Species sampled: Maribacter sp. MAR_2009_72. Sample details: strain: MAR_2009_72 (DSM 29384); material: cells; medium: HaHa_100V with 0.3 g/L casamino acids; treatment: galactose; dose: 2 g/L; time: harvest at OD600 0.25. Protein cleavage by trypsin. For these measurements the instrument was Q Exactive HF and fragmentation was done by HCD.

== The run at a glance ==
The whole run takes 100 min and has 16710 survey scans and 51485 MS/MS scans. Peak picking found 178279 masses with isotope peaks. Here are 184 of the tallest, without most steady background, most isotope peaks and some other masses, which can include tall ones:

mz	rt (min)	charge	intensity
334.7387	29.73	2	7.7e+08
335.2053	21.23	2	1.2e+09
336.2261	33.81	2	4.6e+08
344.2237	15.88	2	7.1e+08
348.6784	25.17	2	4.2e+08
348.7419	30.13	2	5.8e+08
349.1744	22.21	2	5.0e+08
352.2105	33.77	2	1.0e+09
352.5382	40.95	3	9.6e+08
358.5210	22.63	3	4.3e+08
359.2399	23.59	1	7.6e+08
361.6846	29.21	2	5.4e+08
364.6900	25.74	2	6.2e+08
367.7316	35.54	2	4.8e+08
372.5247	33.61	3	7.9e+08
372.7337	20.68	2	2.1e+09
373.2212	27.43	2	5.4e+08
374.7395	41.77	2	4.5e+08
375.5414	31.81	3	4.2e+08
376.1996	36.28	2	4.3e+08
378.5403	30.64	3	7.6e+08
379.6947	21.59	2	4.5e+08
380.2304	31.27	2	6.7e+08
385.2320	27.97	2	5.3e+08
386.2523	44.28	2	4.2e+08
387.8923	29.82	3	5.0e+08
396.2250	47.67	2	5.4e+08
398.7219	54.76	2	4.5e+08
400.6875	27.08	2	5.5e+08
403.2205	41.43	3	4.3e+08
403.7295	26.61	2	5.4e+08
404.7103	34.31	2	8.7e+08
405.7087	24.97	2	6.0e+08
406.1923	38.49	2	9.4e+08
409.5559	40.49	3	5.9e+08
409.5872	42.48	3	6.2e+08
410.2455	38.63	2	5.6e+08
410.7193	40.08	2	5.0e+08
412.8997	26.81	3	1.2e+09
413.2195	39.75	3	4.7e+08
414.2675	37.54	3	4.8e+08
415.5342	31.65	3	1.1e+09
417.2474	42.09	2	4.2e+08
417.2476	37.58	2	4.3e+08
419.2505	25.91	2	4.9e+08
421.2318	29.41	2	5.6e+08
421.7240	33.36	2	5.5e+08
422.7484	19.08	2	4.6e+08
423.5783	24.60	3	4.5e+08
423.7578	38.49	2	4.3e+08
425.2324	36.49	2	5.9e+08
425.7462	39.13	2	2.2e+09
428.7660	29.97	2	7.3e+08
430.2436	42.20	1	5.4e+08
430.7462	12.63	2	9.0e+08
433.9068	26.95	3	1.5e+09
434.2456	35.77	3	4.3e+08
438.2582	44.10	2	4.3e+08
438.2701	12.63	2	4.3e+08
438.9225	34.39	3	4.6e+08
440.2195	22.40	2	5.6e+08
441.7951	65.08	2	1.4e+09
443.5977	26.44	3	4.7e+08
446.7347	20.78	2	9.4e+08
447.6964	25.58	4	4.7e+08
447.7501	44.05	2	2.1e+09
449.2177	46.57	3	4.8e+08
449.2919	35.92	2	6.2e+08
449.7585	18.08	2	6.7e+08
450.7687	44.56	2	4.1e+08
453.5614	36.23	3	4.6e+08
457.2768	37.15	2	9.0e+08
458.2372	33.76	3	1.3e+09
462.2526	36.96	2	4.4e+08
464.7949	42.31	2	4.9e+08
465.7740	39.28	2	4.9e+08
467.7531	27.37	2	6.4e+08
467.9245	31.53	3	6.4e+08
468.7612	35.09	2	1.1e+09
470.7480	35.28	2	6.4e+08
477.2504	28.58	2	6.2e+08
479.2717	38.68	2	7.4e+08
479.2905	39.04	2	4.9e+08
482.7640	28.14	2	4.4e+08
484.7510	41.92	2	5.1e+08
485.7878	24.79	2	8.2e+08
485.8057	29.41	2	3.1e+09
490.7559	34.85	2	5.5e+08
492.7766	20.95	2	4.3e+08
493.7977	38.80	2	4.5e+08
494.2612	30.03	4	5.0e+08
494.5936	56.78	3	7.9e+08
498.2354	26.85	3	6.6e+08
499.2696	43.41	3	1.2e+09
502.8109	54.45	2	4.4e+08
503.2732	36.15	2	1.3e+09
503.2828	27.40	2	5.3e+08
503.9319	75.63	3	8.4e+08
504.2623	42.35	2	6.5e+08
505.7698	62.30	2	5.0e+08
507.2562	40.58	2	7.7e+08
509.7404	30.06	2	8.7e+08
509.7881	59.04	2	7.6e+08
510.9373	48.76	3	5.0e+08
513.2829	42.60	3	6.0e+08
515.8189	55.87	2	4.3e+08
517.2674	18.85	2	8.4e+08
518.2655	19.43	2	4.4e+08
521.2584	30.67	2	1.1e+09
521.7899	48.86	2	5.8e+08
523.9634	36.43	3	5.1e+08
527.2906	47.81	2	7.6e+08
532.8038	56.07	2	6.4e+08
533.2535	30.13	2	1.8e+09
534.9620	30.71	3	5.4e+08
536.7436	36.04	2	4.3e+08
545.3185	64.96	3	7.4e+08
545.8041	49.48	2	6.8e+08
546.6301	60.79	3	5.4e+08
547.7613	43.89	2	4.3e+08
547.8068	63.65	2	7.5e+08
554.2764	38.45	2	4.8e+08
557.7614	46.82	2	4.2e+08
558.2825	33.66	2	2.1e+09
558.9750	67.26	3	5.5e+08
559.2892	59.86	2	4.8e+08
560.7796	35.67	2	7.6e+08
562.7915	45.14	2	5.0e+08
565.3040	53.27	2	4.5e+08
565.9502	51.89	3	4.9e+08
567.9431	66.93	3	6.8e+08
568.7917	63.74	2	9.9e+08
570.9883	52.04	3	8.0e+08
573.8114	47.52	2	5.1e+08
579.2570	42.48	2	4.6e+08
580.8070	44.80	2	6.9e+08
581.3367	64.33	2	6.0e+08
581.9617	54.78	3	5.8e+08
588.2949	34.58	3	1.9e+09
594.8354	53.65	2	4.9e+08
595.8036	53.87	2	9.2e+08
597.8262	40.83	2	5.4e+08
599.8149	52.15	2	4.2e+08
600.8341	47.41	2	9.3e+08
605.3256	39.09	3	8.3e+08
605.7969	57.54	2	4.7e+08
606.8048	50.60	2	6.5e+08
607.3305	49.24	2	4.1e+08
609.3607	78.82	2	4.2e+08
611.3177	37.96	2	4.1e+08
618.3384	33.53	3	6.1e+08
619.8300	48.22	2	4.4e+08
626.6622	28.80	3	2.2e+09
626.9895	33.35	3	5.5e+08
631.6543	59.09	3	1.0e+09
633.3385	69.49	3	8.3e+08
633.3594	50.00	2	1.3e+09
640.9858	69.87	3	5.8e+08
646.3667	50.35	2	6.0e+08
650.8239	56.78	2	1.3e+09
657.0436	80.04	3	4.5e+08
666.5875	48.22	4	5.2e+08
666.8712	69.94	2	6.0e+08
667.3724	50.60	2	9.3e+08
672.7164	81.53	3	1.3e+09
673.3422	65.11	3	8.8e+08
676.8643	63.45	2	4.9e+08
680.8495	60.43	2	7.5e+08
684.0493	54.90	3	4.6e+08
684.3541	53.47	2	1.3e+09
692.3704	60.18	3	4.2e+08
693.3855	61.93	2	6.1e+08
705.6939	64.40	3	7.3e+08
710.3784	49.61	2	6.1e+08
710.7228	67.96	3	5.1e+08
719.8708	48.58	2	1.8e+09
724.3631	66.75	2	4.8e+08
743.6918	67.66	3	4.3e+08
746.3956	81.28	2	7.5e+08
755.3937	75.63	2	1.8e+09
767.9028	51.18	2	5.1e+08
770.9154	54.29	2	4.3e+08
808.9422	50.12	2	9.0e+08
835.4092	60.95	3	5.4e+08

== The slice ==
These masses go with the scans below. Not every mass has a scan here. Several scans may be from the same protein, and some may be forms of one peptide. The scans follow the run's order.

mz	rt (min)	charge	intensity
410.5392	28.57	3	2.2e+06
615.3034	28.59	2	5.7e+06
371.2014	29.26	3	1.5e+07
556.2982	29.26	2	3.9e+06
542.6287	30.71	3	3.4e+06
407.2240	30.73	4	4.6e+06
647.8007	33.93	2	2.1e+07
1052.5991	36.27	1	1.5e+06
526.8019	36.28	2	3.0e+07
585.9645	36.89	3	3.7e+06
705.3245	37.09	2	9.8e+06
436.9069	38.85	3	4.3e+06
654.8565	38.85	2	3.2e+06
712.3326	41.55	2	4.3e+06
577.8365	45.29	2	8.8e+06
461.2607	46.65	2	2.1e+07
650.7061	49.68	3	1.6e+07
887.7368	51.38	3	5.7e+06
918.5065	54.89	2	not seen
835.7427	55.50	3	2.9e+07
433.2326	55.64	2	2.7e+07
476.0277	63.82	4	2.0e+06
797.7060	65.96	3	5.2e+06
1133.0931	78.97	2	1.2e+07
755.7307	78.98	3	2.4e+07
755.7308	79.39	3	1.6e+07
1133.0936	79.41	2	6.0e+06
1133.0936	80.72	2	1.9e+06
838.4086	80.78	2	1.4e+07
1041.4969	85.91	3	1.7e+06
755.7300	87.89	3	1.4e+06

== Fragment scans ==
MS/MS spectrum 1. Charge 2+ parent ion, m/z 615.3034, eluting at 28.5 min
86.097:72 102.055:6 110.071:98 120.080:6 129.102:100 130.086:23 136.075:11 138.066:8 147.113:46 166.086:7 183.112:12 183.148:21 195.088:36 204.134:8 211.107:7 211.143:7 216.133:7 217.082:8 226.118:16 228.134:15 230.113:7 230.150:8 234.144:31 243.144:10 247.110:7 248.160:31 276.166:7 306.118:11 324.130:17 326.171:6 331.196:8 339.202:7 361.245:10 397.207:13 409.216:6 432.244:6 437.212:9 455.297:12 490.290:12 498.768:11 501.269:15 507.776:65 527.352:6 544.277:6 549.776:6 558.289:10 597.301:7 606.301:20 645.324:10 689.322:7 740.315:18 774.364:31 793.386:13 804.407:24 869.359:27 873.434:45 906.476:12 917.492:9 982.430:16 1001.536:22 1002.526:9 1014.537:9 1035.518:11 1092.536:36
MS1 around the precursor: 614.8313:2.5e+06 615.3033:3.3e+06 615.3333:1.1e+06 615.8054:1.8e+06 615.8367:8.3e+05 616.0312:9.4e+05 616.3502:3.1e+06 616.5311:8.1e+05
Annotated peaks: 147.11 -> y1 +K; 248.16 -> y2 +T; 361.25 -> y3 +L; 490.29 -> y4 +E; 793.39 -> y7 +STD; 397.21 -> y7 2+; 906.48 -> y8 +L; 1035.52 -> y9 +E; 1092.54 -> y10 +G; 195.09 -> b2 +HG; 324.13 -> b3 +E; 437.21 -> b4 +L; 740.32 -> b7 +STD; 869.36 -> b8 +E; 982.43 -> b9 +L; 129.10 -> y1-H2O; 130.09 -> y1-NH3; 230.15 -> y2-H2O; 689.32 -> y6-NH3; 306.12 -> b3-H2O; 409.22 -> a4; 606.30 -> prec-H2O 2+; 217.08 -> int(TD); 86.10 -> immonium L/I; 102.06 -> immonium E; 110.07 -> immonium H
Peptide call: HGELSTDELTK
Chance of being right: 99%
Other candidates: none close
Probably co-isolated: LNKVETFYSK/2 at m/z 614.83, with 228.13 -> b2; 234.14 -> y2; 455.30 -> b4; 544.28 -> y4; 645.32 -> y5; 774.36 -> y6; 873.43 -> y7

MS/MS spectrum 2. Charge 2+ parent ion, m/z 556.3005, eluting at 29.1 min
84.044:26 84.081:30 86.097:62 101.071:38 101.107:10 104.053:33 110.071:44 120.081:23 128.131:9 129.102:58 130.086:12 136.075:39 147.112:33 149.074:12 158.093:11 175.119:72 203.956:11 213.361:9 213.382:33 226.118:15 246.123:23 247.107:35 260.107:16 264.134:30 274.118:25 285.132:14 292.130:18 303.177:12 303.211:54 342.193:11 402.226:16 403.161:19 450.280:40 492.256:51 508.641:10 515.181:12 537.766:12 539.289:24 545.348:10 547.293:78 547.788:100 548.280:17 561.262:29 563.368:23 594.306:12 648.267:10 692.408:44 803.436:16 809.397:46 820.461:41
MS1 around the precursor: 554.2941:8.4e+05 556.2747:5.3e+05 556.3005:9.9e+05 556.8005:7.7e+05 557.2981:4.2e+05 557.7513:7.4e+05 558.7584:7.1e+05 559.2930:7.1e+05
Annotated peaks: 175.12 -> y1 +R; 303.21 -> y2 +K; 450.28 -> y3 +F; 563.37 -> y4 +I; 692.41 -> y5 +E; 820.46 -> y6 +Q; 292.13 -> b2 +QY; 809.40 -> b6; 158.09 -> y1-NH3; 803.44 -> y6-NH3; 402.23 -> y6-NH3 2+; 274.12 -> b2-H2O; 403.16 -> b3-NH3; 101.07 -> a1; 264.13 -> a2; 547.29 -> prec-H2O 2+; 547.79 -> prec-NH3 2+; 84.04 -> immonium E-H2O; 84.08 -> immonium K-NH3; 86.10 -> immonium L/I; 101.11 -> immonium K; 120.08 -> immonium F; 136.08 -> immonium Y
Peptide call: QYQEIFKR
Chance of being right: 99%
Other candidates: none close

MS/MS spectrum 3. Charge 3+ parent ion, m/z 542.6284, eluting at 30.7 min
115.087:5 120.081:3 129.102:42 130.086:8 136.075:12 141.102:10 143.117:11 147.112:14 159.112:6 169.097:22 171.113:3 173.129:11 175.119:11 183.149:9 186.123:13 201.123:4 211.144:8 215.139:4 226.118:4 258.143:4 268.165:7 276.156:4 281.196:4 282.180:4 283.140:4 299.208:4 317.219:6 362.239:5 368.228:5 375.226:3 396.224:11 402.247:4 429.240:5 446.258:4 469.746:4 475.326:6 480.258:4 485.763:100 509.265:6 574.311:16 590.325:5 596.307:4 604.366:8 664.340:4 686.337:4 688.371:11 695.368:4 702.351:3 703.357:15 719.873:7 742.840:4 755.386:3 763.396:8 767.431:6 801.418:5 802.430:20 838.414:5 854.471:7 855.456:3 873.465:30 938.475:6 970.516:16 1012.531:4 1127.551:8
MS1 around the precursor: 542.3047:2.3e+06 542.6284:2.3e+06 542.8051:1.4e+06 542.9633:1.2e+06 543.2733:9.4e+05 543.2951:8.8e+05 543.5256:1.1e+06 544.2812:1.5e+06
Annotated peaks: 147.11 -> y1 +K; 362.24 -> y3 +SK; 475.33 -> y4 +L; 604.37 -> y5 +E; 767.43 -> y6 +Y; 1012.53 -> y9 +GTS; 1127.55 -> y10 +D; 664.34 -> y12 2+ +TV; 186.12 -> b2 +GK; 299.21 -> b3 +I; 129.10 -> y1-H2O; 130.09 -> y1-NH3; 938.48 -> y8-NH3; 469.75 -> y8-NH3 2+; 169.10 -> b2-NH3; 281.20 -> b3-H2O; 282.18 -> b3-NH3; 141.10 -> b3-H2O 2+; 755.39 -> b8-NH3; 136.08 -> immonium Y
Peptide call: GKITVDGTSYELSKK
Chance of being right: 99%
Other candidates: none close
Probably co-isolated: IPAVQEAVEK/2 at m/z 542.31, with 211.14 -> b2; 276.16 -> y2; 375.23 -> y3; 446.26 -> y4; 703.36 -> y6; 802.43 -> y7; 873.47 -> y8; 970.52 -> y9

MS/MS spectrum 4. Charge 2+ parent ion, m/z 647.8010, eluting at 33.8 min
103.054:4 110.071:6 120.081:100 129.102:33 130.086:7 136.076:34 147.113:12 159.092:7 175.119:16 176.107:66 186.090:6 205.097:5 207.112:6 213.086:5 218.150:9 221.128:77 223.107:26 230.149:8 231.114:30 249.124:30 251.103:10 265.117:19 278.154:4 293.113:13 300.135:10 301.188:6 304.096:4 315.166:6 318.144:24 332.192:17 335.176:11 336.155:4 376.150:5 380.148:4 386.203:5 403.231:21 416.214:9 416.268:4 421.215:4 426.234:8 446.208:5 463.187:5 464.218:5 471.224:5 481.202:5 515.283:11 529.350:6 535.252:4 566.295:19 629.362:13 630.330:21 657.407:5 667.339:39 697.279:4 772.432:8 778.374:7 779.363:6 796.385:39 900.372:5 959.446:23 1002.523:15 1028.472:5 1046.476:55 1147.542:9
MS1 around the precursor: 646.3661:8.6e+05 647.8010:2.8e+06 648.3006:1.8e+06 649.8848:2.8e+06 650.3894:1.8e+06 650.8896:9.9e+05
Annotated peaks: 147.11 -> y1 +K; 218.15 -> y2 +A; 332.19 -> y3 +N; 403.23 -> y4 +A; 566.30 -> y5 +Y; 667.34 -> y6 +T; 796.39 -> y7 +E; 959.45 -> y8 +Y; 1046.48 -> y9 +S; 249.12 -> b2 +FT; 336.16 -> b3 +S; 129.10 -> y1-H2O; 130.09 -> y1-NH3; 315.17 -> y3-NH3; 386.20 -> y4-NH3; 778.37 -> y7-H2O; 779.36 -> y7-NH3; 471.22 -> y8-H2O 2+; 1028.47 -> y9-H2O; 231.11 -> b2-H2O; 318.14 -> b3-H2O; 481.20 -> b4-H2O; 221.13 -> a2; 223.11 -> int(SY-CO); 251.10 -> int(SY); 265.12 -> int(TY); 293.11 -> int(YE); 380.15 -> int(SYE); 120.08 -> immonium F; 136.08 -> immonium Y
Peptide call: FTSYETYANAK
Chance of being right: 99%
Other candidates: none close

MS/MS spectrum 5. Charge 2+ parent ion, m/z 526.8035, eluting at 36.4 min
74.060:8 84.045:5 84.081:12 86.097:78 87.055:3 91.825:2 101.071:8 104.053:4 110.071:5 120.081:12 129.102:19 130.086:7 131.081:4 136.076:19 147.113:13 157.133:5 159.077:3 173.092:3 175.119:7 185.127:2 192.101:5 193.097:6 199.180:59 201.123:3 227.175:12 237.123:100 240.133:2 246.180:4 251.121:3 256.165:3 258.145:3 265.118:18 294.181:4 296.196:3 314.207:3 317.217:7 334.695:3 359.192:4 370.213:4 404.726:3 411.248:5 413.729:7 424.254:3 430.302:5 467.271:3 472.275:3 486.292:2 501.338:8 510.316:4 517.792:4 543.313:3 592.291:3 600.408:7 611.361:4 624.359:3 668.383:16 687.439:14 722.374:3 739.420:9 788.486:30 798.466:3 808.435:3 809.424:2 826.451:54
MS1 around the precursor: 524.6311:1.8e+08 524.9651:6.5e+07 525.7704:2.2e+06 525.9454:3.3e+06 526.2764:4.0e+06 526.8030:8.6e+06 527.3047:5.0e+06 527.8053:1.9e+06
Annotated peaks: 147.11 -> y1 +K; 246.18 -> y2 +V; 317.22 -> y3 +A; 430.30 -> y4 +L; 501.34 -> y5 +A; 600.41 -> y6 +V; 687.44 -> y7 +S; 788.49 -> y8 +T; 265.12 -> b2 +TY; 129.10 -> y1-H2O; 130.09 -> y1-NH3; 467.27 -> y9-H2O 2+; 74.06 -> a1; 237.12 -> a2; 517.79 -> prec-H2O 2+; 157.13 -> int(AL-CO); 185.13 -> int(AL); 240.13 -> int(SVA-H2O); 256.17 -> int(ALA); 258.15 -> int(SVA); 359.19 -> int(TSVA); 84.08 -> immonium K-NH3; 86.10 -> immonium L/I; 136.08 -> immonium Y
Peptide call: TYTSVALAVK
Chance of being right: 99%
Other candidates: none close

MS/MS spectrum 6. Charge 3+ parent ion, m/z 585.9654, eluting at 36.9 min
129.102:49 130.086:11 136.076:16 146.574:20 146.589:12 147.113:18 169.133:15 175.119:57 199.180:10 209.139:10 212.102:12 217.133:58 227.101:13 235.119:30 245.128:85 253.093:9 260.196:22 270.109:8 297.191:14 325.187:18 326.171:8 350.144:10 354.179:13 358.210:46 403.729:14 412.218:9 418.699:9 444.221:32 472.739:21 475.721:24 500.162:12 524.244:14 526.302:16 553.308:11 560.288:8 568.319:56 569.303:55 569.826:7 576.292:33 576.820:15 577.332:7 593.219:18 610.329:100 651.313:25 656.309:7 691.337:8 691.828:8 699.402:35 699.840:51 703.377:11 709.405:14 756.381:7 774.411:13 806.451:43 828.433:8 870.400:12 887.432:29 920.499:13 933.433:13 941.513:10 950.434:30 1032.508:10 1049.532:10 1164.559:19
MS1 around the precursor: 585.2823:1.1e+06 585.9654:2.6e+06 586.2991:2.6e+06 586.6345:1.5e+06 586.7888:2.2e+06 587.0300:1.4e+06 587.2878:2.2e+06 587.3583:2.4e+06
Annotated peaks: 175.12 -> y1 +R; 553.31 -> y4 +SYK; 610.33 -> y5 +G; 806.45 -> y7 +PV; 403.73 -> y7 2+; 920.50 -> y8 +N; 1049.53 -> y9 +E; 1164.56 -> y10 +D; 651.31 -> y11 2+ +H; 699.84 -> y12 2+ +P; 756.38 -> y13 2+ +I; 245.13 -> b2 +PF; 358.21 -> b3 +I; 354.18 -> b6 2+ +PHD; 418.70 -> b7 2+ +E; 950.43 -> b8 +N; 475.72 -> b8 2+; 524.24 -> b9 2+ +P; 1032.51 -> y9-NH3; 217.13 -> a2; 212.10 -> int(NP); 235.12 -> int(PH); 253.09 -> int(HD); 350.14 -> int(PHD); 136.08 -> immonium Y
Peptide call: PFIPHDENPVGSYKR
Chance of being right: 99%
Other candidates: none close

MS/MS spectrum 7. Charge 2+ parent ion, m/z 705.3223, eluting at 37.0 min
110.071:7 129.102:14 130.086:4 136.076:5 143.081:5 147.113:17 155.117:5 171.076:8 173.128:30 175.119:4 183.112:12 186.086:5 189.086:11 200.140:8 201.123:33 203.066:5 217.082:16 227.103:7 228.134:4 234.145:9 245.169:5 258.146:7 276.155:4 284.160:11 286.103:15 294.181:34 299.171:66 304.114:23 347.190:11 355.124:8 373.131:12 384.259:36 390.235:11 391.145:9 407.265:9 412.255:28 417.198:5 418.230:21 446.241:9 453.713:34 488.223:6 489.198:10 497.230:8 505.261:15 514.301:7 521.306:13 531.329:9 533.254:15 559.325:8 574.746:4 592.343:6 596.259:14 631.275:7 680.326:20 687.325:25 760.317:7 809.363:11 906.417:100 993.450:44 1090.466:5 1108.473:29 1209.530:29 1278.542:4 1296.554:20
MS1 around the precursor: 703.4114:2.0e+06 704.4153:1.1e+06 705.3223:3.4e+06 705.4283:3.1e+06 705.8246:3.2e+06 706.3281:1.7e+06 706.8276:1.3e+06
Annotated peaks: 147.11 -> y1 +K; 276.16 -> y2 +E; 347.19 -> y3 +A; 418.23 -> y4 +A; 533.25 -> y5 +D; 680.33 -> y6 +F; 809.36 -> y7 +E; 906.42 -> y8 +P; 453.71 -> y8 2+; 993.45 -> y9 +S; 497.23 -> y9 2+; 1108.47 -> y10 +D; 1209.53 -> y11 +T; 1296.55 -> y12 +S; 201.12 -> b2 +IS; 417.20 -> b4 +TD; 129.10 -> y1-H2O; 130.09 -> y1-NH3; 258.15 -> y2-H2O; 488.22 -> y9-H2O 2+; 1090.47 -> y10-H2O; 596.26 -> y11-H2O 2+; 1278.54 -> y12-H2O; 183.11 -> b2-H2O; 284.16 -> b3-H2O; 173.13 -> a2; 143.08 -> int(AA); 171.08 -> int(ST-H2O); 189.09 -> int(ST); 203.07 -> int(DS); 217.08 -> int(TD); 227.10 -> int(PE); 286.10 -> int(STD-H2O); 304.11 -> int(STD); 391.15 -> int(STDS); 489.20 -> int(PEFD); 631.28 -> int(PEFDAA)
Peptide call: ISTDSPEFDAAEK
Chance of being right: 99%
Other candidates: none close

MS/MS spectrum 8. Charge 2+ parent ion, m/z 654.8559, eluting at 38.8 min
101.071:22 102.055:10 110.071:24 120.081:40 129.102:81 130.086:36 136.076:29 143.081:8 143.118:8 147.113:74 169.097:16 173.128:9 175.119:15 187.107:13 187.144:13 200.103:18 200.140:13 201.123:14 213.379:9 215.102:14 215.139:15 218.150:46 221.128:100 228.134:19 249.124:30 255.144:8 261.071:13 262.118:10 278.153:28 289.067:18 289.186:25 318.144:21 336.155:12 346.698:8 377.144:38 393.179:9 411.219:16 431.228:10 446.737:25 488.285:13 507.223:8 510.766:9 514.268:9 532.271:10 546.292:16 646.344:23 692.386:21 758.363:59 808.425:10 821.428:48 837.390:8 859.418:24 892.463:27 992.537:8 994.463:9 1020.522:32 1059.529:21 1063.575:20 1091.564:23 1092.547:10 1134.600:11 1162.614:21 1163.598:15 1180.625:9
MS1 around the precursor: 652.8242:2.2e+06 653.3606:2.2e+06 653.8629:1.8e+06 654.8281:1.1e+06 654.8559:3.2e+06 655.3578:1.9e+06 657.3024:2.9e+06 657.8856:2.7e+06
Annotated peaks: 147.11 -> y1 +K; 218.15 -> y2 +A; 289.19 -> y3 +A; 488.29 -> y5 +AQ; 692.39 -> b5; 346.70 -> b5 2+; 821.43 -> b6 +E; 411.22 -> b6 2+; 892.46 -> b7 +A; 446.74 -> b7 2+; 1020.52 -> b8 +Q; 510.77 -> b8 2+; 1091.56 -> b9 +A; 546.29 -> b9 2+; 129.10 -> y1-H2O; 130.09 -> y1-NH3; 200.14 -> y2-H2O; 201.12 -> y2-NH3; 1134.60 -> y10-H2O; 992.54 -> a8; 1063.58 -> a9; 646.34 -> prec-NH3 2+; 101.07 -> immonium Q; 102.06 -> immonium E; 120.08 -> immonium F
Peptide call: RFQFLEAQAAK
Chance of being right: 99%
Other candidates: none close

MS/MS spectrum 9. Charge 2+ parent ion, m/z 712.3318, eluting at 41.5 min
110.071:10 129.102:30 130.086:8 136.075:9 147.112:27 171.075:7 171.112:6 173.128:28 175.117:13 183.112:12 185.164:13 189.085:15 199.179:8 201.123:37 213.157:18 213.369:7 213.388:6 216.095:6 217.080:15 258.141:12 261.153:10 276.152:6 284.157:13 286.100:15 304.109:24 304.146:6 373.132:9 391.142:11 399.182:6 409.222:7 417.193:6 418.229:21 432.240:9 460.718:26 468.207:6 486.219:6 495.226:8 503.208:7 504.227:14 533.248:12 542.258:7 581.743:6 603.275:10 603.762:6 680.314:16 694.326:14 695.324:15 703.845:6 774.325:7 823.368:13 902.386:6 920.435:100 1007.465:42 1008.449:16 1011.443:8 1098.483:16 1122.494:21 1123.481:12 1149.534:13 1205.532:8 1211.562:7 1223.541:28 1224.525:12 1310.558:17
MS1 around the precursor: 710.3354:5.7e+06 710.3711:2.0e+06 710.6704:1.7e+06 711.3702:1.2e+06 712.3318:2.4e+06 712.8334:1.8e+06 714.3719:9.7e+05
Compared with scan 7, this peptide measures about 14.02 Da heavier. Shared peaks include that scan's b2, b4, y1, y2, y4, y5 and y6. Moved by the same mass, divided by the ion's charge: scan 7's y7 to 823.37, y8 to 920.44, y8 2+ to 460.72, y9 to 1007.47, y10 to 1122.49.
Annotated peaks: 147.11 -> y1 +K; 276.15 -> y2 +E; 418.23 -> y4 +AA; 533.25 -> y5 +D; 680.31 -> y6 +F; 823.37 -> y7 +E(+14.02); 920.44 -> y8 +P; 460.72 -> y8 2+; 1007.47 -> y9 +S; 1122.49 -> y10 +D; 1223.54 -> y11 +T; 1310.56 -> y12 +S; 201.12 -> b2 +IS; 417.19 -> b4 +TD; 504.23 -> b5 +S; 129.10 -> y1-H2O; 130.09 -> y1-NH3; 258.14 -> y2-H2O; 495.23 -> y9-H2O 2+; 1205.53 -> y11-H2O; 603.28 -> y11-H2O 2+; 603.76 -> y11-NH3 2+; 183.11 -> b2-H2O; 284.16 -> b3-H2O; 399.18 -> b4-H2O; 486.22 -> b5-H2O; 173.13 -> a2; 171.08 -> int(ST-H2O); 189.09 -> int(ST); 217.08 -> int(TD); 391.14 -> int(STDS); 503.21 -> int(PE(+14.02)FD)
Peptide call: ISTDSPE(+14.02)FDAAEK
Chance of being right: 85%
Other candidates: none close

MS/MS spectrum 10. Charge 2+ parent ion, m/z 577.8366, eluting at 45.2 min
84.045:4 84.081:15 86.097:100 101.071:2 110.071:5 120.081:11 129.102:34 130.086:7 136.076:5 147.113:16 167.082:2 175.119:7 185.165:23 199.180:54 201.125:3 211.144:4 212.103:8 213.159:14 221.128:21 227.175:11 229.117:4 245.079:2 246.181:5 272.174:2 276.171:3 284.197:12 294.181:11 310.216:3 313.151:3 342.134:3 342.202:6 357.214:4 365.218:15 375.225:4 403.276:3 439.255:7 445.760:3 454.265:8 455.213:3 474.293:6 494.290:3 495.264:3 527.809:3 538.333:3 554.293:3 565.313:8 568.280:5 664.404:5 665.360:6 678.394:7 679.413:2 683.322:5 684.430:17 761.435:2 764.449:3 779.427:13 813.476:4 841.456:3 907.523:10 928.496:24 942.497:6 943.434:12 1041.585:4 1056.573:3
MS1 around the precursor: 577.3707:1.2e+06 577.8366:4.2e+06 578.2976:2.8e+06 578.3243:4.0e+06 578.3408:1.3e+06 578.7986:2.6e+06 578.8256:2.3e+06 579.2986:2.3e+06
Annotated peaks: none
Peptide call: unknown

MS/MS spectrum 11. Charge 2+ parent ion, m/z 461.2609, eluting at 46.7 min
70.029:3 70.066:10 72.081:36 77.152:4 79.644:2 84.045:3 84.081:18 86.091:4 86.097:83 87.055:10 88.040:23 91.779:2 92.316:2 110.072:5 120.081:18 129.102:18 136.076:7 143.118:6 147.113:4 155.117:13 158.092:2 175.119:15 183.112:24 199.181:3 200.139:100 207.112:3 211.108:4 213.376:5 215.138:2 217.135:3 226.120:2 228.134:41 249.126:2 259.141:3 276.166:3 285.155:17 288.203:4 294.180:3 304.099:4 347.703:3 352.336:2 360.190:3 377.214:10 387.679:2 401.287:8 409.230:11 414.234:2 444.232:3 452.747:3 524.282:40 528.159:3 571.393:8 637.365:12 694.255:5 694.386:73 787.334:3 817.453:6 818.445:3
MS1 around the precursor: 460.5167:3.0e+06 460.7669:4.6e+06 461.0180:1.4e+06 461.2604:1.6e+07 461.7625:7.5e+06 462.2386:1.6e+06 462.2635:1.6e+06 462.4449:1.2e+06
Annotated peaks: 175.12 -> y1 +R; 276.17 -> y2 +T; 377.21 -> y3 +T; 524.28 -> y4 +F; 637.37 -> y5 +I; 694.39 -> y6 +G; 228.13 -> b2 +NL; 285.16 -> b3 +G; 158.09 -> y1-NH3; 259.14 -> y2-NH3; 360.19 -> y3-NH3; 211.11 -> b2-NH3; 87.06 -> a1; 200.14 -> a2; 452.75 -> prec-NH3 2+; 86.10 -> immonium L/I; 120.08 -> immonium F
Peptide call: NLGIFTTR
Chance of being right: 99%
Other candidates: none close

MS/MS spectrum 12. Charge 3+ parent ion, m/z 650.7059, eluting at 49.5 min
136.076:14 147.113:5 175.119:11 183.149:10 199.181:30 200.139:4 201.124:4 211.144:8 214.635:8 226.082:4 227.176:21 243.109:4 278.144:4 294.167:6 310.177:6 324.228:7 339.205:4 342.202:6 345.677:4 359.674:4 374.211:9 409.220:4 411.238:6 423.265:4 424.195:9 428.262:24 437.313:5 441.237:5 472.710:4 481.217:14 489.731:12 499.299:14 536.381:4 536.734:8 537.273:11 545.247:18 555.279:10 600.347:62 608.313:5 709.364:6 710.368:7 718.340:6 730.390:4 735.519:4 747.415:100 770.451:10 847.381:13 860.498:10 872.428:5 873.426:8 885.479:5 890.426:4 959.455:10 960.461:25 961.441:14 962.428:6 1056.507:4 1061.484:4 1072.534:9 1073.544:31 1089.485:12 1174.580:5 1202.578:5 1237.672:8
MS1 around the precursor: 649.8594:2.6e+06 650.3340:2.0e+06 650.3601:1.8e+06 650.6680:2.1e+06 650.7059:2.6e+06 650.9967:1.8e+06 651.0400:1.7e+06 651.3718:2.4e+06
Annotated peaks: 175.12 -> y1 +R; 428.26 -> y4 +PGV; 214.64 -> y4 2+; 499.30 -> y5 +A; 600.35 -> y6 +T; 770.45 -> y8 +GI; 885.48 -> y9 +D; 200.14 -> b2 +AK; 735.52 -> b7; 1237.67 -> b12; 411.24 -> y4-NH3; 324.23 -> int(PLI); 437.31 -> int(PLIL); 536.38 -> int(PLILV)
Peptide call: AKPLILVTNDDGITAPGVR
Chance of being right: 99%
Other candidates: none close

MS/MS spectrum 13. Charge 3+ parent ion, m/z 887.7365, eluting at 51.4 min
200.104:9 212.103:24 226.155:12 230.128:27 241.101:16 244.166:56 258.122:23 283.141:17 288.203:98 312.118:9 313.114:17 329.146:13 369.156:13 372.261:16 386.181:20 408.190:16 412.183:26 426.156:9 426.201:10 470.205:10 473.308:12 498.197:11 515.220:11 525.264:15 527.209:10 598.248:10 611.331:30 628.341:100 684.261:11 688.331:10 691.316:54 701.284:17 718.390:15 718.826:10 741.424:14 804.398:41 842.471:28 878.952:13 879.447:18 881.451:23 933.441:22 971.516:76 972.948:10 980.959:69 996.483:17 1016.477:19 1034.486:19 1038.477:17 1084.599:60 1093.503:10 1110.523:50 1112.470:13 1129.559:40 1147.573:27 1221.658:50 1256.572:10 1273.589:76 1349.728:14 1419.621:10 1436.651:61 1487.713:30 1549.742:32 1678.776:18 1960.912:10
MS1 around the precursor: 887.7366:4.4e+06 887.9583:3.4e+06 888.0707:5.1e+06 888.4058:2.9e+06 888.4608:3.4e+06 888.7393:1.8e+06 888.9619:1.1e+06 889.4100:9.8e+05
Annotated peaks: 244.17 -> y2 +PK; 372.26 -> y3 +K; 473.31 -> y4 +T; 718.39 -> y6 +NM; 881.45 -> y7 +Y; 996.48 -> y8 +D; 1110.52 -> y9 +N; 1273.59 -> y10 +Y; 1436.65 -> y11 +Y; 718.83 -> y11 2+; 1549.74 -> y12 +L; 1678.78 -> y13 +E; 1960.91 -> y16 +PNA; 980.96 -> y16 2+; 1038.48 -> y17 2+ +D; 258.12 -> b2 +WA; 386.18 -> b3 +Q; 515.22 -> b4 +E; 701.28 -> b6 +AD; 1112.47 -> b10; 226.16 -> y2-H2O; 1093.50 -> y9-NH3; 1256.57 -> y10-NH3; 1419.62 -> y11-NH3; 369.16 -> b3-NH3; 498.20 -> b4-NH3; 684.26 -> b6-NH3; 230.13 -> a2; 283.14 -> int(PNA); 329.15 -> int(AQE); 412.18 -> int(PNAE); 525.26 -> int(PNAEL); 688.33 -> int(PNAELY)
Peptide call: WAQEADPNAELYYNDYNMTKPK
Chance of being right: 99%
Other candidates: none close

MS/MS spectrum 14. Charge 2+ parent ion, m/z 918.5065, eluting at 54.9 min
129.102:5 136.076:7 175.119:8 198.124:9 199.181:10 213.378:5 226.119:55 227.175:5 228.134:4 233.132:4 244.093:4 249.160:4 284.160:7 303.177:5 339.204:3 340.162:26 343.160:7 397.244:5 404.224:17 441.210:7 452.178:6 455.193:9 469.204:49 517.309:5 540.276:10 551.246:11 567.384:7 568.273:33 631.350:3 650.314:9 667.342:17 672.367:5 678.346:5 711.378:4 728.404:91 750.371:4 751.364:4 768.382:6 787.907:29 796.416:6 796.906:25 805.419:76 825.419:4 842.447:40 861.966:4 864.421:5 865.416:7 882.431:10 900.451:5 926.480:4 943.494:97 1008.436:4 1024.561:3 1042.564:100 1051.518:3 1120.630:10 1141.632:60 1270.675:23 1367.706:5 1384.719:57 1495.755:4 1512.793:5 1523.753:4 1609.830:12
Annotated peaks: 175.12 -> y1 +R; 303.18 -> y2 +Q; 404.22 -> y3 +T; 517.31 -> y4 +L; 631.35 -> y5 +N; 728.40 -> y6 +P; 842.45 -> y7 +N; 943.49 -> y8 +T; 1042.56 -> y9 +V; 1141.63 -> y10 +V; 1270.68 -> y11 +E; 1384.72 -> y12 +N; 1609.83 -> y14 +PQ; 805.42 -> y14 2+; 861.97 -> y15 2+ +L; 227.18 -> b2 +LL; 711.38 -> y6-NH3; 825.42 -> y7-NH3; 1024.56 -> y9-H2O; 1495.76 -> y13-NH3; 796.42 -> y14-H2O 2+; 796.91 -> y14-NH3 2+; 678.35 -> b6-NH3; 199.18 -> a2; 198.12 -> int(PQ-CO); 226.12 -> int(PQ); 228.13 -> int(NL); 244.09 -> int(NE); 339.20 -> int(LPQ); 340.16 -> int(PQN); 343.16 -> int(NEV); 469.20 -> int(PQNE); 568.27 -> int(PQNEV); 667.34 -> int(PQNEVV)
Peptide call: LLPQNEVVTNPNLTQR
Chance of being right: 99%
Other candidates: none close

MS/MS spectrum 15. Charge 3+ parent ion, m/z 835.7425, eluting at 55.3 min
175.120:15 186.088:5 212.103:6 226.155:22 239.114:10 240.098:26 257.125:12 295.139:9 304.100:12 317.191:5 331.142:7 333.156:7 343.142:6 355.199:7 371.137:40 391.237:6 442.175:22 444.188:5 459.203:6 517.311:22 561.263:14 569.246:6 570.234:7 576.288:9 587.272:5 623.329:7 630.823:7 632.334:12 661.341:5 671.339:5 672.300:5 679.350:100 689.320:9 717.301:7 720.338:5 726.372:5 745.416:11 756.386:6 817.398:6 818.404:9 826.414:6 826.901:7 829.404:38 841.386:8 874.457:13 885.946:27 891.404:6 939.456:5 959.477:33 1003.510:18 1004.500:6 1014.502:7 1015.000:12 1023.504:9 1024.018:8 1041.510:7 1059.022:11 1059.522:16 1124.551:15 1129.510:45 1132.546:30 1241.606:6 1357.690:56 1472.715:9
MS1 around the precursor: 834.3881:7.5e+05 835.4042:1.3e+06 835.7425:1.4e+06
Annotated peaks: none
Peptide call: not identified

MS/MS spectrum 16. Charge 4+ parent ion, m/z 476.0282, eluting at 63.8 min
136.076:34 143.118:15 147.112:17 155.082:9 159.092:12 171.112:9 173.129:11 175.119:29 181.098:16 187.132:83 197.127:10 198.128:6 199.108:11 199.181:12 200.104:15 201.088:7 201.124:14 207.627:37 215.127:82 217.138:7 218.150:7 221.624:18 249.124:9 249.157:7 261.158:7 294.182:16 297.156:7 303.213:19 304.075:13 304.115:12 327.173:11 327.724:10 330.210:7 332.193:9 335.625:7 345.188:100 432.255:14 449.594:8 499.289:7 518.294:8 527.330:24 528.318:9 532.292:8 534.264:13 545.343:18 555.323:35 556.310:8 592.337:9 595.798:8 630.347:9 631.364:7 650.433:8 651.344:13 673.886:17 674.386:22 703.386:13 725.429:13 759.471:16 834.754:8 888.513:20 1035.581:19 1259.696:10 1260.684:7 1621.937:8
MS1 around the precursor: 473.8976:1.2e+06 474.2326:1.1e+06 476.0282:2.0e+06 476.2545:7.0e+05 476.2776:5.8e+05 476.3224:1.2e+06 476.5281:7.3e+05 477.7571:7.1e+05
Annotated peaks: 175.12 -> y1 +R; 303.21 -> y2 +K; 432.26 -> y3 +Q(+0.98); 545.34 -> y4 +I; 759.47 -> y6 +TL; 888.51 -> y7 +E; 1035.58 -> y8 +F; 518.29 -> y8 2+; 673.89 -> y11 2+ +PTL; 449.59 -> y11 3+; 345.19 -> b3 +RST; 221.62 -> b4 2+ +P; 555.32 -> b5 +I; 527.33 -> y4-H2O; 528.32 -> y4-NH3; 327.17 -> b3-H2O; 674.39 -> y11 2+ isotope
Peptide call: RSTPIPTLFETLIQ(+0.98)KR
Chance of being right: 99%
Other candidates: none close

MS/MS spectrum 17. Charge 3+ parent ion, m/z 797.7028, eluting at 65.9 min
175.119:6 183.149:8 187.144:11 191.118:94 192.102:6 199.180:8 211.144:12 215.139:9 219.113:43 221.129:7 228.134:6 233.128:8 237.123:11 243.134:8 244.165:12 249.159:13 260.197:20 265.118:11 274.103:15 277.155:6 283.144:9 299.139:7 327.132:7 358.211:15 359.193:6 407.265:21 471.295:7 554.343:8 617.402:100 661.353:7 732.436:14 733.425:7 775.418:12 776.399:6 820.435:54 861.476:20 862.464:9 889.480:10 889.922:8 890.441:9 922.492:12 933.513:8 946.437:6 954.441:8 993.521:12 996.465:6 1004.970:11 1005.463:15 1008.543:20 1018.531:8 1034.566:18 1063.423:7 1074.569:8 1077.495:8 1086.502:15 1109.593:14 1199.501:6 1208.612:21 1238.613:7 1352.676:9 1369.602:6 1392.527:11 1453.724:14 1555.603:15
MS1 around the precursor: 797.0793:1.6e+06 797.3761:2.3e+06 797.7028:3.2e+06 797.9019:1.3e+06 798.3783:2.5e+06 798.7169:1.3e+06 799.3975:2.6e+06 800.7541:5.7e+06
Annotated peaks: 260.20 -> y2 +LK; 407.27 -> y3 +F; 617.40 -> y5 +PL; 732.44 -> y6 +D; 861.48 -> y7 +E; 1008.54 -> y8 +F; 1109.59 -> y9 +T; 1352.68 -> y11 +NE; 1453.72 -> y12 +T; 889.92 -> y15 2+ +MGH; 954.44 -> y16 2+ +E; 1004.97 -> y17 2+ +T; 1086.50 -> y18 2+ +Y; 219.11 -> b2 +AF; 996.47 -> y17-NH3 2+; 1077.50 -> y18-H2O 2+; 191.12 -> a2; 183.15 -> int(PL-CO); 211.14 -> int(PL); 237.12 -> int(YT-CO); 265.12 -> int(YT); 358.21 -> int(PLF); 471.30 -> int(PLFL); 1005.46 -> y17 2+ isotope
Peptide call: AFYTEMGHTNETFEDPLFLK picked at isotope +1
Chance of being right: 99%
Other candidates: none close

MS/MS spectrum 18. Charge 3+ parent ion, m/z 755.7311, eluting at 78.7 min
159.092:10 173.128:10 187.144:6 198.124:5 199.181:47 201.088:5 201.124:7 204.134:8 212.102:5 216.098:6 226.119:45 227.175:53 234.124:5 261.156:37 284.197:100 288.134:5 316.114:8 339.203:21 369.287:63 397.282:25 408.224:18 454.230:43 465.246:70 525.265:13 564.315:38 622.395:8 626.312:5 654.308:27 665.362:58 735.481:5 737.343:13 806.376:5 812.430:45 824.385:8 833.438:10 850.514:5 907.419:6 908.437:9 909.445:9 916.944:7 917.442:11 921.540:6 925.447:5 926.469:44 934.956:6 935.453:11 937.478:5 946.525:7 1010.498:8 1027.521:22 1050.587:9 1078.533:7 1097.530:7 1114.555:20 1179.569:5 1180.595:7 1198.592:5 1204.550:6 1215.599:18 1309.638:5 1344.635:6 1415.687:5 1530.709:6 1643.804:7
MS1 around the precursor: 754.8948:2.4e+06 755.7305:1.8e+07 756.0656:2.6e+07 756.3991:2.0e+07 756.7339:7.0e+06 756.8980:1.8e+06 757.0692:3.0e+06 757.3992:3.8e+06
Annotated peaks: 204.13 -> y2 +GK; 261.16 -> y3 +G; 408.22 -> y4 +F; 465.25 -> y5 +G; 564.32 -> y6 +V; 665.36 -> y7 +T; 812.43 -> y8 +F; 926.47 -> y9 +N; 1027.52 -> y10 +T; 1114.56 -> y11 +S; 1215.60 -> y12 +T; 1344.64 -> y13 +E; 1415.69 -> y14 +A; 1530.71 -> y15 +D; 1643.80 -> y16 +L; 934.96 -> y18 2+ +PQ; 227.18 -> b2 +LL; 284.20 -> b3 +G; 397.28 -> b4 +I; 622.40 -> b6 +PQ; 735.48 -> b7 +L; 921.54 -> b9 +DA; 1050.59 -> b10 +E; 909.45 -> y9-NH3; 1010.50 -> y10-NH3; 1097.53 -> y11-NH3; 199.18 -> a2; 369.29 -> a4; 173.13 -> int(TV-CO); 198.12 -> int(PQ-CO); 201.09 -> int(AE); 201.12 -> int(TV); 216.10 -> int(TN); 226.12 -> int(PQ); 316.11 -> int(DAE); 339.20 -> int(IPQ); 454.23 -> int(PQLD); 525.27 -> int(PQLDA); 654.31 -> int(PQLDAE); 935.45 -> y18 2+ isotope
Peptide call: LLGIPQLDAETSTNFTVGFGGK
Chance of being right: 99%
Other candidates: none close

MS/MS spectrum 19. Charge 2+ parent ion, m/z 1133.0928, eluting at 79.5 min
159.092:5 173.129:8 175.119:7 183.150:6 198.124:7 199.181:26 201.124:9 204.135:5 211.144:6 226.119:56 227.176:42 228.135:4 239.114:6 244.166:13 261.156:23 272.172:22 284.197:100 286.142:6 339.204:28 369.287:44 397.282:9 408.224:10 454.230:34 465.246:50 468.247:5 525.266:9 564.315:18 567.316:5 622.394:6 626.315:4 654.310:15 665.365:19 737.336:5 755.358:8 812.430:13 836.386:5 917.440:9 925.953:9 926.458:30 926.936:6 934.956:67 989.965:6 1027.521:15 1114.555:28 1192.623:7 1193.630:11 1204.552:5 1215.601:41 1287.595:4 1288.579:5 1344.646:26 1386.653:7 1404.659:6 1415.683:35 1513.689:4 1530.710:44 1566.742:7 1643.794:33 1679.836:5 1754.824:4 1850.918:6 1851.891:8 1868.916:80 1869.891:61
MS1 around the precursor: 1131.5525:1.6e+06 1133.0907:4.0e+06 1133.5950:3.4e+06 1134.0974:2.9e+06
Same neutral mass as scan 18, in a different charge state. Shared peaks include scan 18's y10, y11, y12, y13, y14, y15, y16 and y18 2+.
Annotated peaks: 204.14 -> y2 +GK; 261.16 -> y3 +G; 408.22 -> y4 +F; 465.25 -> y5 +G; 564.32 -> y6 +V; 665.37 -> y7 +T; 812.43 -> y8 +F; 1027.52 -> y10 +TN; 1114.56 -> y11 +S; 1215.60 -> y12 +T; 1344.65 -> y13 +E; 1415.68 -> y14 +A; 1530.71 -> y15 +D; 1643.79 -> y16 +L; 1868.92 -> y18 +PQ; 934.96 -> y18 2+; 227.18 -> b2 +LL; 284.20 -> b3 +G; 397.28 -> b4 +I; 622.39 -> b6 +PQ; 1513.69 -> y15-NH3; 1754.82 -> y17-NH3; 1851.89 -> y18-NH3; 925.95 -> y18-H2O 2+; 199.18 -> a2; 369.29 -> a4; 173.13 -> int(TV-CO); 183.15 -> int(IP-CO); 198.12 -> int(PQ-CO); 201.12 -> int(TV); 211.14 -> int(IP); 226.12 -> int(PQ); 339.20 -> int(IPQ); 454.23 -> int(PQLD); 525.27 -> int(PQLDA); 654.31 -> int(PQLDAE)
Peptide call: LLGIPQLDAETSTNFTVGFGGK
Chance of being right: 99%
Other candidates: none close

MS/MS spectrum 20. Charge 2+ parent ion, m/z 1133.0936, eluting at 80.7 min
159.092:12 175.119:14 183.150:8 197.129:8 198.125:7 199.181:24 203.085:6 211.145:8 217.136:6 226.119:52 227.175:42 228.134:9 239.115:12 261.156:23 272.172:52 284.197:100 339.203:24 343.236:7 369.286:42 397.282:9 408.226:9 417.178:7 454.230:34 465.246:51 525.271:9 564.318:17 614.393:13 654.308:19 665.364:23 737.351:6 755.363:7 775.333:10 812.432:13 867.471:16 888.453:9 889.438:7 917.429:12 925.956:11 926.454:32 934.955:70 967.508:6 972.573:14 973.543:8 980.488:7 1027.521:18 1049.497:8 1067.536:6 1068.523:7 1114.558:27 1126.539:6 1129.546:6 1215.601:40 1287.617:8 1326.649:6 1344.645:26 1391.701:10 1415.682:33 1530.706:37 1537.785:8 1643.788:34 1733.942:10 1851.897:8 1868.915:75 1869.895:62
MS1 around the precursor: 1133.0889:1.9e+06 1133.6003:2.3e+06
The same neutral mass as scan 18, in a different charge state, but 2 min later. Recurring here: that scan's y10, y11, y12, y13, y14, y15, y16 and y18 2+.
Annotated peaks: 261.16 -> y3 +GGK; 408.23 -> y4 +F; 465.25 -> y5 +G; 564.32 -> y6 +V; 665.36 -> y7 +T; 812.43 -> y8 +F; 1027.52 -> y10 +TN; 1114.56 -> y11 +S; 1215.60 -> y12 +T; 1344.65 -> y13 +E; 1415.68 -> y14 +A; 1530.71 -> y15 +D; 1643.79 -> y16 +L; 1868.92 -> y18 +PQ; 934.96 -> y18 2+; 227.18 -> b2 +LL; 284.20 -> b3 +G; 397.28 -> b4 +I; 925.96 -> y18-H2O 2+; 1067.54 -> y21-H2O 2+; 199.18 -> a2; 369.29 -> a4; 183.15 -> int(IP-CO); 198.13 -> int(PQ-CO); 211.15 -> int(IP); 226.12 -> int(PQ); 339.20 -> int(IPQ); 454.23 -> int(PQLD); 525.27 -> int(PQLDA); 654.31 -> int(PQLDAE)
Peptide call: LLGIPQLDAETSTNFTVGFGGK
Chance of being right: 99%
Other candidates: none close

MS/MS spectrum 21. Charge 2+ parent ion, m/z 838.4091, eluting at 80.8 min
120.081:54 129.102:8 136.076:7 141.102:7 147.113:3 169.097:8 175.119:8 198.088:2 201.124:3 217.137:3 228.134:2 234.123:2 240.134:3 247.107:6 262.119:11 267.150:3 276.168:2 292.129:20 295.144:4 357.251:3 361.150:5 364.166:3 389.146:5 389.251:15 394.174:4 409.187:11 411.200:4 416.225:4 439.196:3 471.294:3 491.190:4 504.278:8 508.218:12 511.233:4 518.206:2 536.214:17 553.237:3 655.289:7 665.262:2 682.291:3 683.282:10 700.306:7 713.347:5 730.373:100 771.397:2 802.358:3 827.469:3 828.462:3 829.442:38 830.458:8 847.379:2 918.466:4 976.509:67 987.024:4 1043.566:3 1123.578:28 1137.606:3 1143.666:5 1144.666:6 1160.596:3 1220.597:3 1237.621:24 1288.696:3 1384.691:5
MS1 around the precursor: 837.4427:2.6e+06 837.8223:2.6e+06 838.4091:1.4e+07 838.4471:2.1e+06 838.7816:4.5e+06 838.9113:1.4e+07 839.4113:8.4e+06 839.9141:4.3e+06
Annotated peaks: 175.12 -> y1 +R; 276.17 -> y2 +T; 389.25 -> y3 +L; 504.28 -> y4 +D; 730.37 -> y6 +PE; 829.44 -> y7 +V; 976.51 -> y8 +F; 1123.58 -> y9 +F; 1237.62 -> y10 +N; 1384.69 -> y11 +F; 292.13 -> b3 +SGF; 439.20 -> b4 +F; 553.24 -> b5 +N; 700.31 -> b6 +F; 847.38 -> b7 +F; 713.35 -> y6-NH3; 1220.60 -> y10-NH3; 536.21 -> b5-NH3; 683.28 -> b6-NH3; 411.20 -> a4; 234.12 -> int(FN-CO); 262.12 -> int(FN); 267.15 -> int(FF-CO); 295.14 -> int(FF); 409.19 -> int(FFN); 120.08 -> immonium F
Peptide call: SGFFNFFVPEDLTR
Chance of being right: 99%
Other candidates: none close

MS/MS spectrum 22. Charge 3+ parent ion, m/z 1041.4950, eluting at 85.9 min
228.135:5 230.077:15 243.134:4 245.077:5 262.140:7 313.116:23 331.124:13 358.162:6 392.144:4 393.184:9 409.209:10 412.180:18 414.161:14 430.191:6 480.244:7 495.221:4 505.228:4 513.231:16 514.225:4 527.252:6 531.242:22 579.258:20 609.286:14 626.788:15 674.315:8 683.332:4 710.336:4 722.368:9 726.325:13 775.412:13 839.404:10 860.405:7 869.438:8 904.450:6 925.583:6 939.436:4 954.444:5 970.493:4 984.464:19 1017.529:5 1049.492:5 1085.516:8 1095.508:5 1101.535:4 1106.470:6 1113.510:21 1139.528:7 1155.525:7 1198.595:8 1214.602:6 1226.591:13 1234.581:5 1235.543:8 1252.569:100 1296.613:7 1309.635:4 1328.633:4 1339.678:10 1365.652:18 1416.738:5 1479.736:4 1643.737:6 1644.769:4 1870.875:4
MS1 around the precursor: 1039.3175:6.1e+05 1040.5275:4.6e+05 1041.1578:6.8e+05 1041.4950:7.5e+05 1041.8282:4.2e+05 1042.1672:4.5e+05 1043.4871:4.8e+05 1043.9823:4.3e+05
Annotated peaks: 262.14 -> y2 +DK; 393.18 -> y3 +M; 579.26 -> y4 +W; 726.33 -> y5 +F; 839.40 -> y6 +L; 954.44 -> y7 +D; 1155.53 -> y9 +NS; 1252.57 -> y10 +P; 626.79 -> y10 2+; 1365.65 -> y11 +L; 683.33 -> y11 2+; 230.08 -> b2 +ND; 331.12 -> b3 +T; 430.19 -> b4 +V; 531.24 -> b5 +T; 939.44 -> b9; 1139.53 -> b11 +AE; 1643.74 -> b15; 1235.54 -> y10-NH3; 674.32 -> y11-H2O 2+; 313.12 -> b3-H2O; 412.18 -> b4-H2O; 513.23 -> b5-H2O; 1234.58 -> b12-H2O; 243.13 -> int(EL); 245.08 -> int(DE); 358.16 -> int(DEL); 392.14 -> int(FDE); 409.21 -> int(PPDV); 414.16 -> int(PNSD); 480.24 -> int(PPDVA); 505.23 -> int(ELFD); 609.29 -> int(PPDVAE)
Peptide call: NDTVTPPDVAELFDELLPNSDLFWMDK picked at isotope +1
Chance of being right: 99%
Other candidates: none close

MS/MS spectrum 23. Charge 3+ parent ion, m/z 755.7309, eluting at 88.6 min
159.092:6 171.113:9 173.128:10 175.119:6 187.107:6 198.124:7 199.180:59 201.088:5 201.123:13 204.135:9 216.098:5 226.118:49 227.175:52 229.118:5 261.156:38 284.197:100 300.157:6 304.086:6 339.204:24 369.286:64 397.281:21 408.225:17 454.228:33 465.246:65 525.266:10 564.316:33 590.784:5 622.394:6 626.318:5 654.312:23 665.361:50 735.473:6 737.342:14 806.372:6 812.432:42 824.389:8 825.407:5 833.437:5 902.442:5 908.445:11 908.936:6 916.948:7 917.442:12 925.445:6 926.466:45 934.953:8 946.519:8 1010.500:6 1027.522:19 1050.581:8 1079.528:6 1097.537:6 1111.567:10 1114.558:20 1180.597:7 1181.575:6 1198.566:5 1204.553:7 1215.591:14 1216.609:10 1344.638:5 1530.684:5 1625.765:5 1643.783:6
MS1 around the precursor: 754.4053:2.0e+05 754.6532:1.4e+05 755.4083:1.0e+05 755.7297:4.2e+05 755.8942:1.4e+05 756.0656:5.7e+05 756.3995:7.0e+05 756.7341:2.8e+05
The same neutral mass as scan 19, at another charge, but 9 min later. Shared peaks include scan 19's y7, y8, y10, y11, y12, y13, y16 and y18 2+.
Annotated peaks: 204.14 -> y2 +GK; 261.16 -> y3 +G; 408.23 -> y4 +F; 465.25 -> y5 +G; 564.32 -> y6 +V; 665.36 -> y7 +T; 812.43 -> y8 +F; 926.47 -> y9 +N; 1027.52 -> y10 +T; 1114.56 -> y11 +S; 1215.59 -> y12 +T; 1344.64 -> y13 +E; 1643.78 -> y16 +LDA; 934.95 -> y18 2+ +PQ; 227.18 -> b2 +LL; 284.20 -> b3 +G; 397.28 -> b4 +I; 622.39 -> b6 +PQ; 735.47 -> b7 +L; 1050.58 -> b10 +DAE; 187.11 -> y2-NH3; 1010.50 -> y10-NH3; 1097.54 -> y11-NH3; 1198.57 -> y12-NH3; 1625.77 -> y16-H2O; 199.18 -> a2; 369.29 -> a4; 171.11 -> int(LG); 173.13 -> int(TV-CO); 198.12 -> int(PQ-CO); 201.09 -> int(AE); 201.12 -> int(TV); 216.10 -> int(TN); 226.12 -> int(PQ); 229.12 -> int(LD); 300.16 -> int(LDA); 339.20 -> int(IPQ); 454.23 -> int(PQLD); 525.27 -> int(PQLDA); 654.31 -> int(PQLDAE)
Peptide call: LLGIPQLDAETSTNFTVGFGGK
Chance of being right: 99%
Other candidates: none close

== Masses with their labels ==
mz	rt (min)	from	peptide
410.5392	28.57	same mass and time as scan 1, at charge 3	HGELSTDELTK
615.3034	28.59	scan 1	HGELSTDELTK
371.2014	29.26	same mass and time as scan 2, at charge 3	QYQEIFKR
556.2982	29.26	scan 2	QYQEIFKR
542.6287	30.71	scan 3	GKITVDGTSYELSKK
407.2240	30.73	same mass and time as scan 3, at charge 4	GKITVDGTSYELSKK
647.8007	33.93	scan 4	FTSYETYANAK
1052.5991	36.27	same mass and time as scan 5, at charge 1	TYTSVALAVK
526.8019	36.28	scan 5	TYTSVALAVK
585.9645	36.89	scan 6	PFIPHDENPVGSYKR
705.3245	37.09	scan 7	ISTDSPEFDAAEK
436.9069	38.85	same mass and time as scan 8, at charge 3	RFQFLEAQAAK
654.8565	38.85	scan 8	RFQFLEAQAAK
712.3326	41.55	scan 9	ISTDSPE(+14.02)FDAAEK
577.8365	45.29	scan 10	not assigned
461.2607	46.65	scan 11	NLGIFTTR
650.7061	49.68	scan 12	AKPLILVTNDDGITAPGVR
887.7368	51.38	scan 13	WAQEADPNAELYYNDYNMTKPK
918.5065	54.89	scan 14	LLPQNEVVTNPNLTQR
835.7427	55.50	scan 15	not assigned
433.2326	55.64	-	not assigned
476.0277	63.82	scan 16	RSTPIPTLFETLIQ(+0.98)KR
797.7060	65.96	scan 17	AFYTEMGHTNETFEDPLFLK picked at isotope +1
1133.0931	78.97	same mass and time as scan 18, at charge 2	LLGIPQLDAETSTNFTVGFGGK
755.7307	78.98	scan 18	LLGIPQLDAETSTNFTVGFGGK
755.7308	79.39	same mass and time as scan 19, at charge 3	LLGIPQLDAETSTNFTVGFGGK
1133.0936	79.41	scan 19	LLGIPQLDAETSTNFTVGFGGK
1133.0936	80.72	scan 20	LLGIPQLDAETSTNFTVGFGGK
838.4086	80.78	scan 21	SGFFNFFVPEDLTR
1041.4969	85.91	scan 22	NDTVTPPDVAELFDELLPNSDLFWMDK picked at isotope +1
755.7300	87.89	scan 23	LLGIPQLDAETSTNFTVGFGGK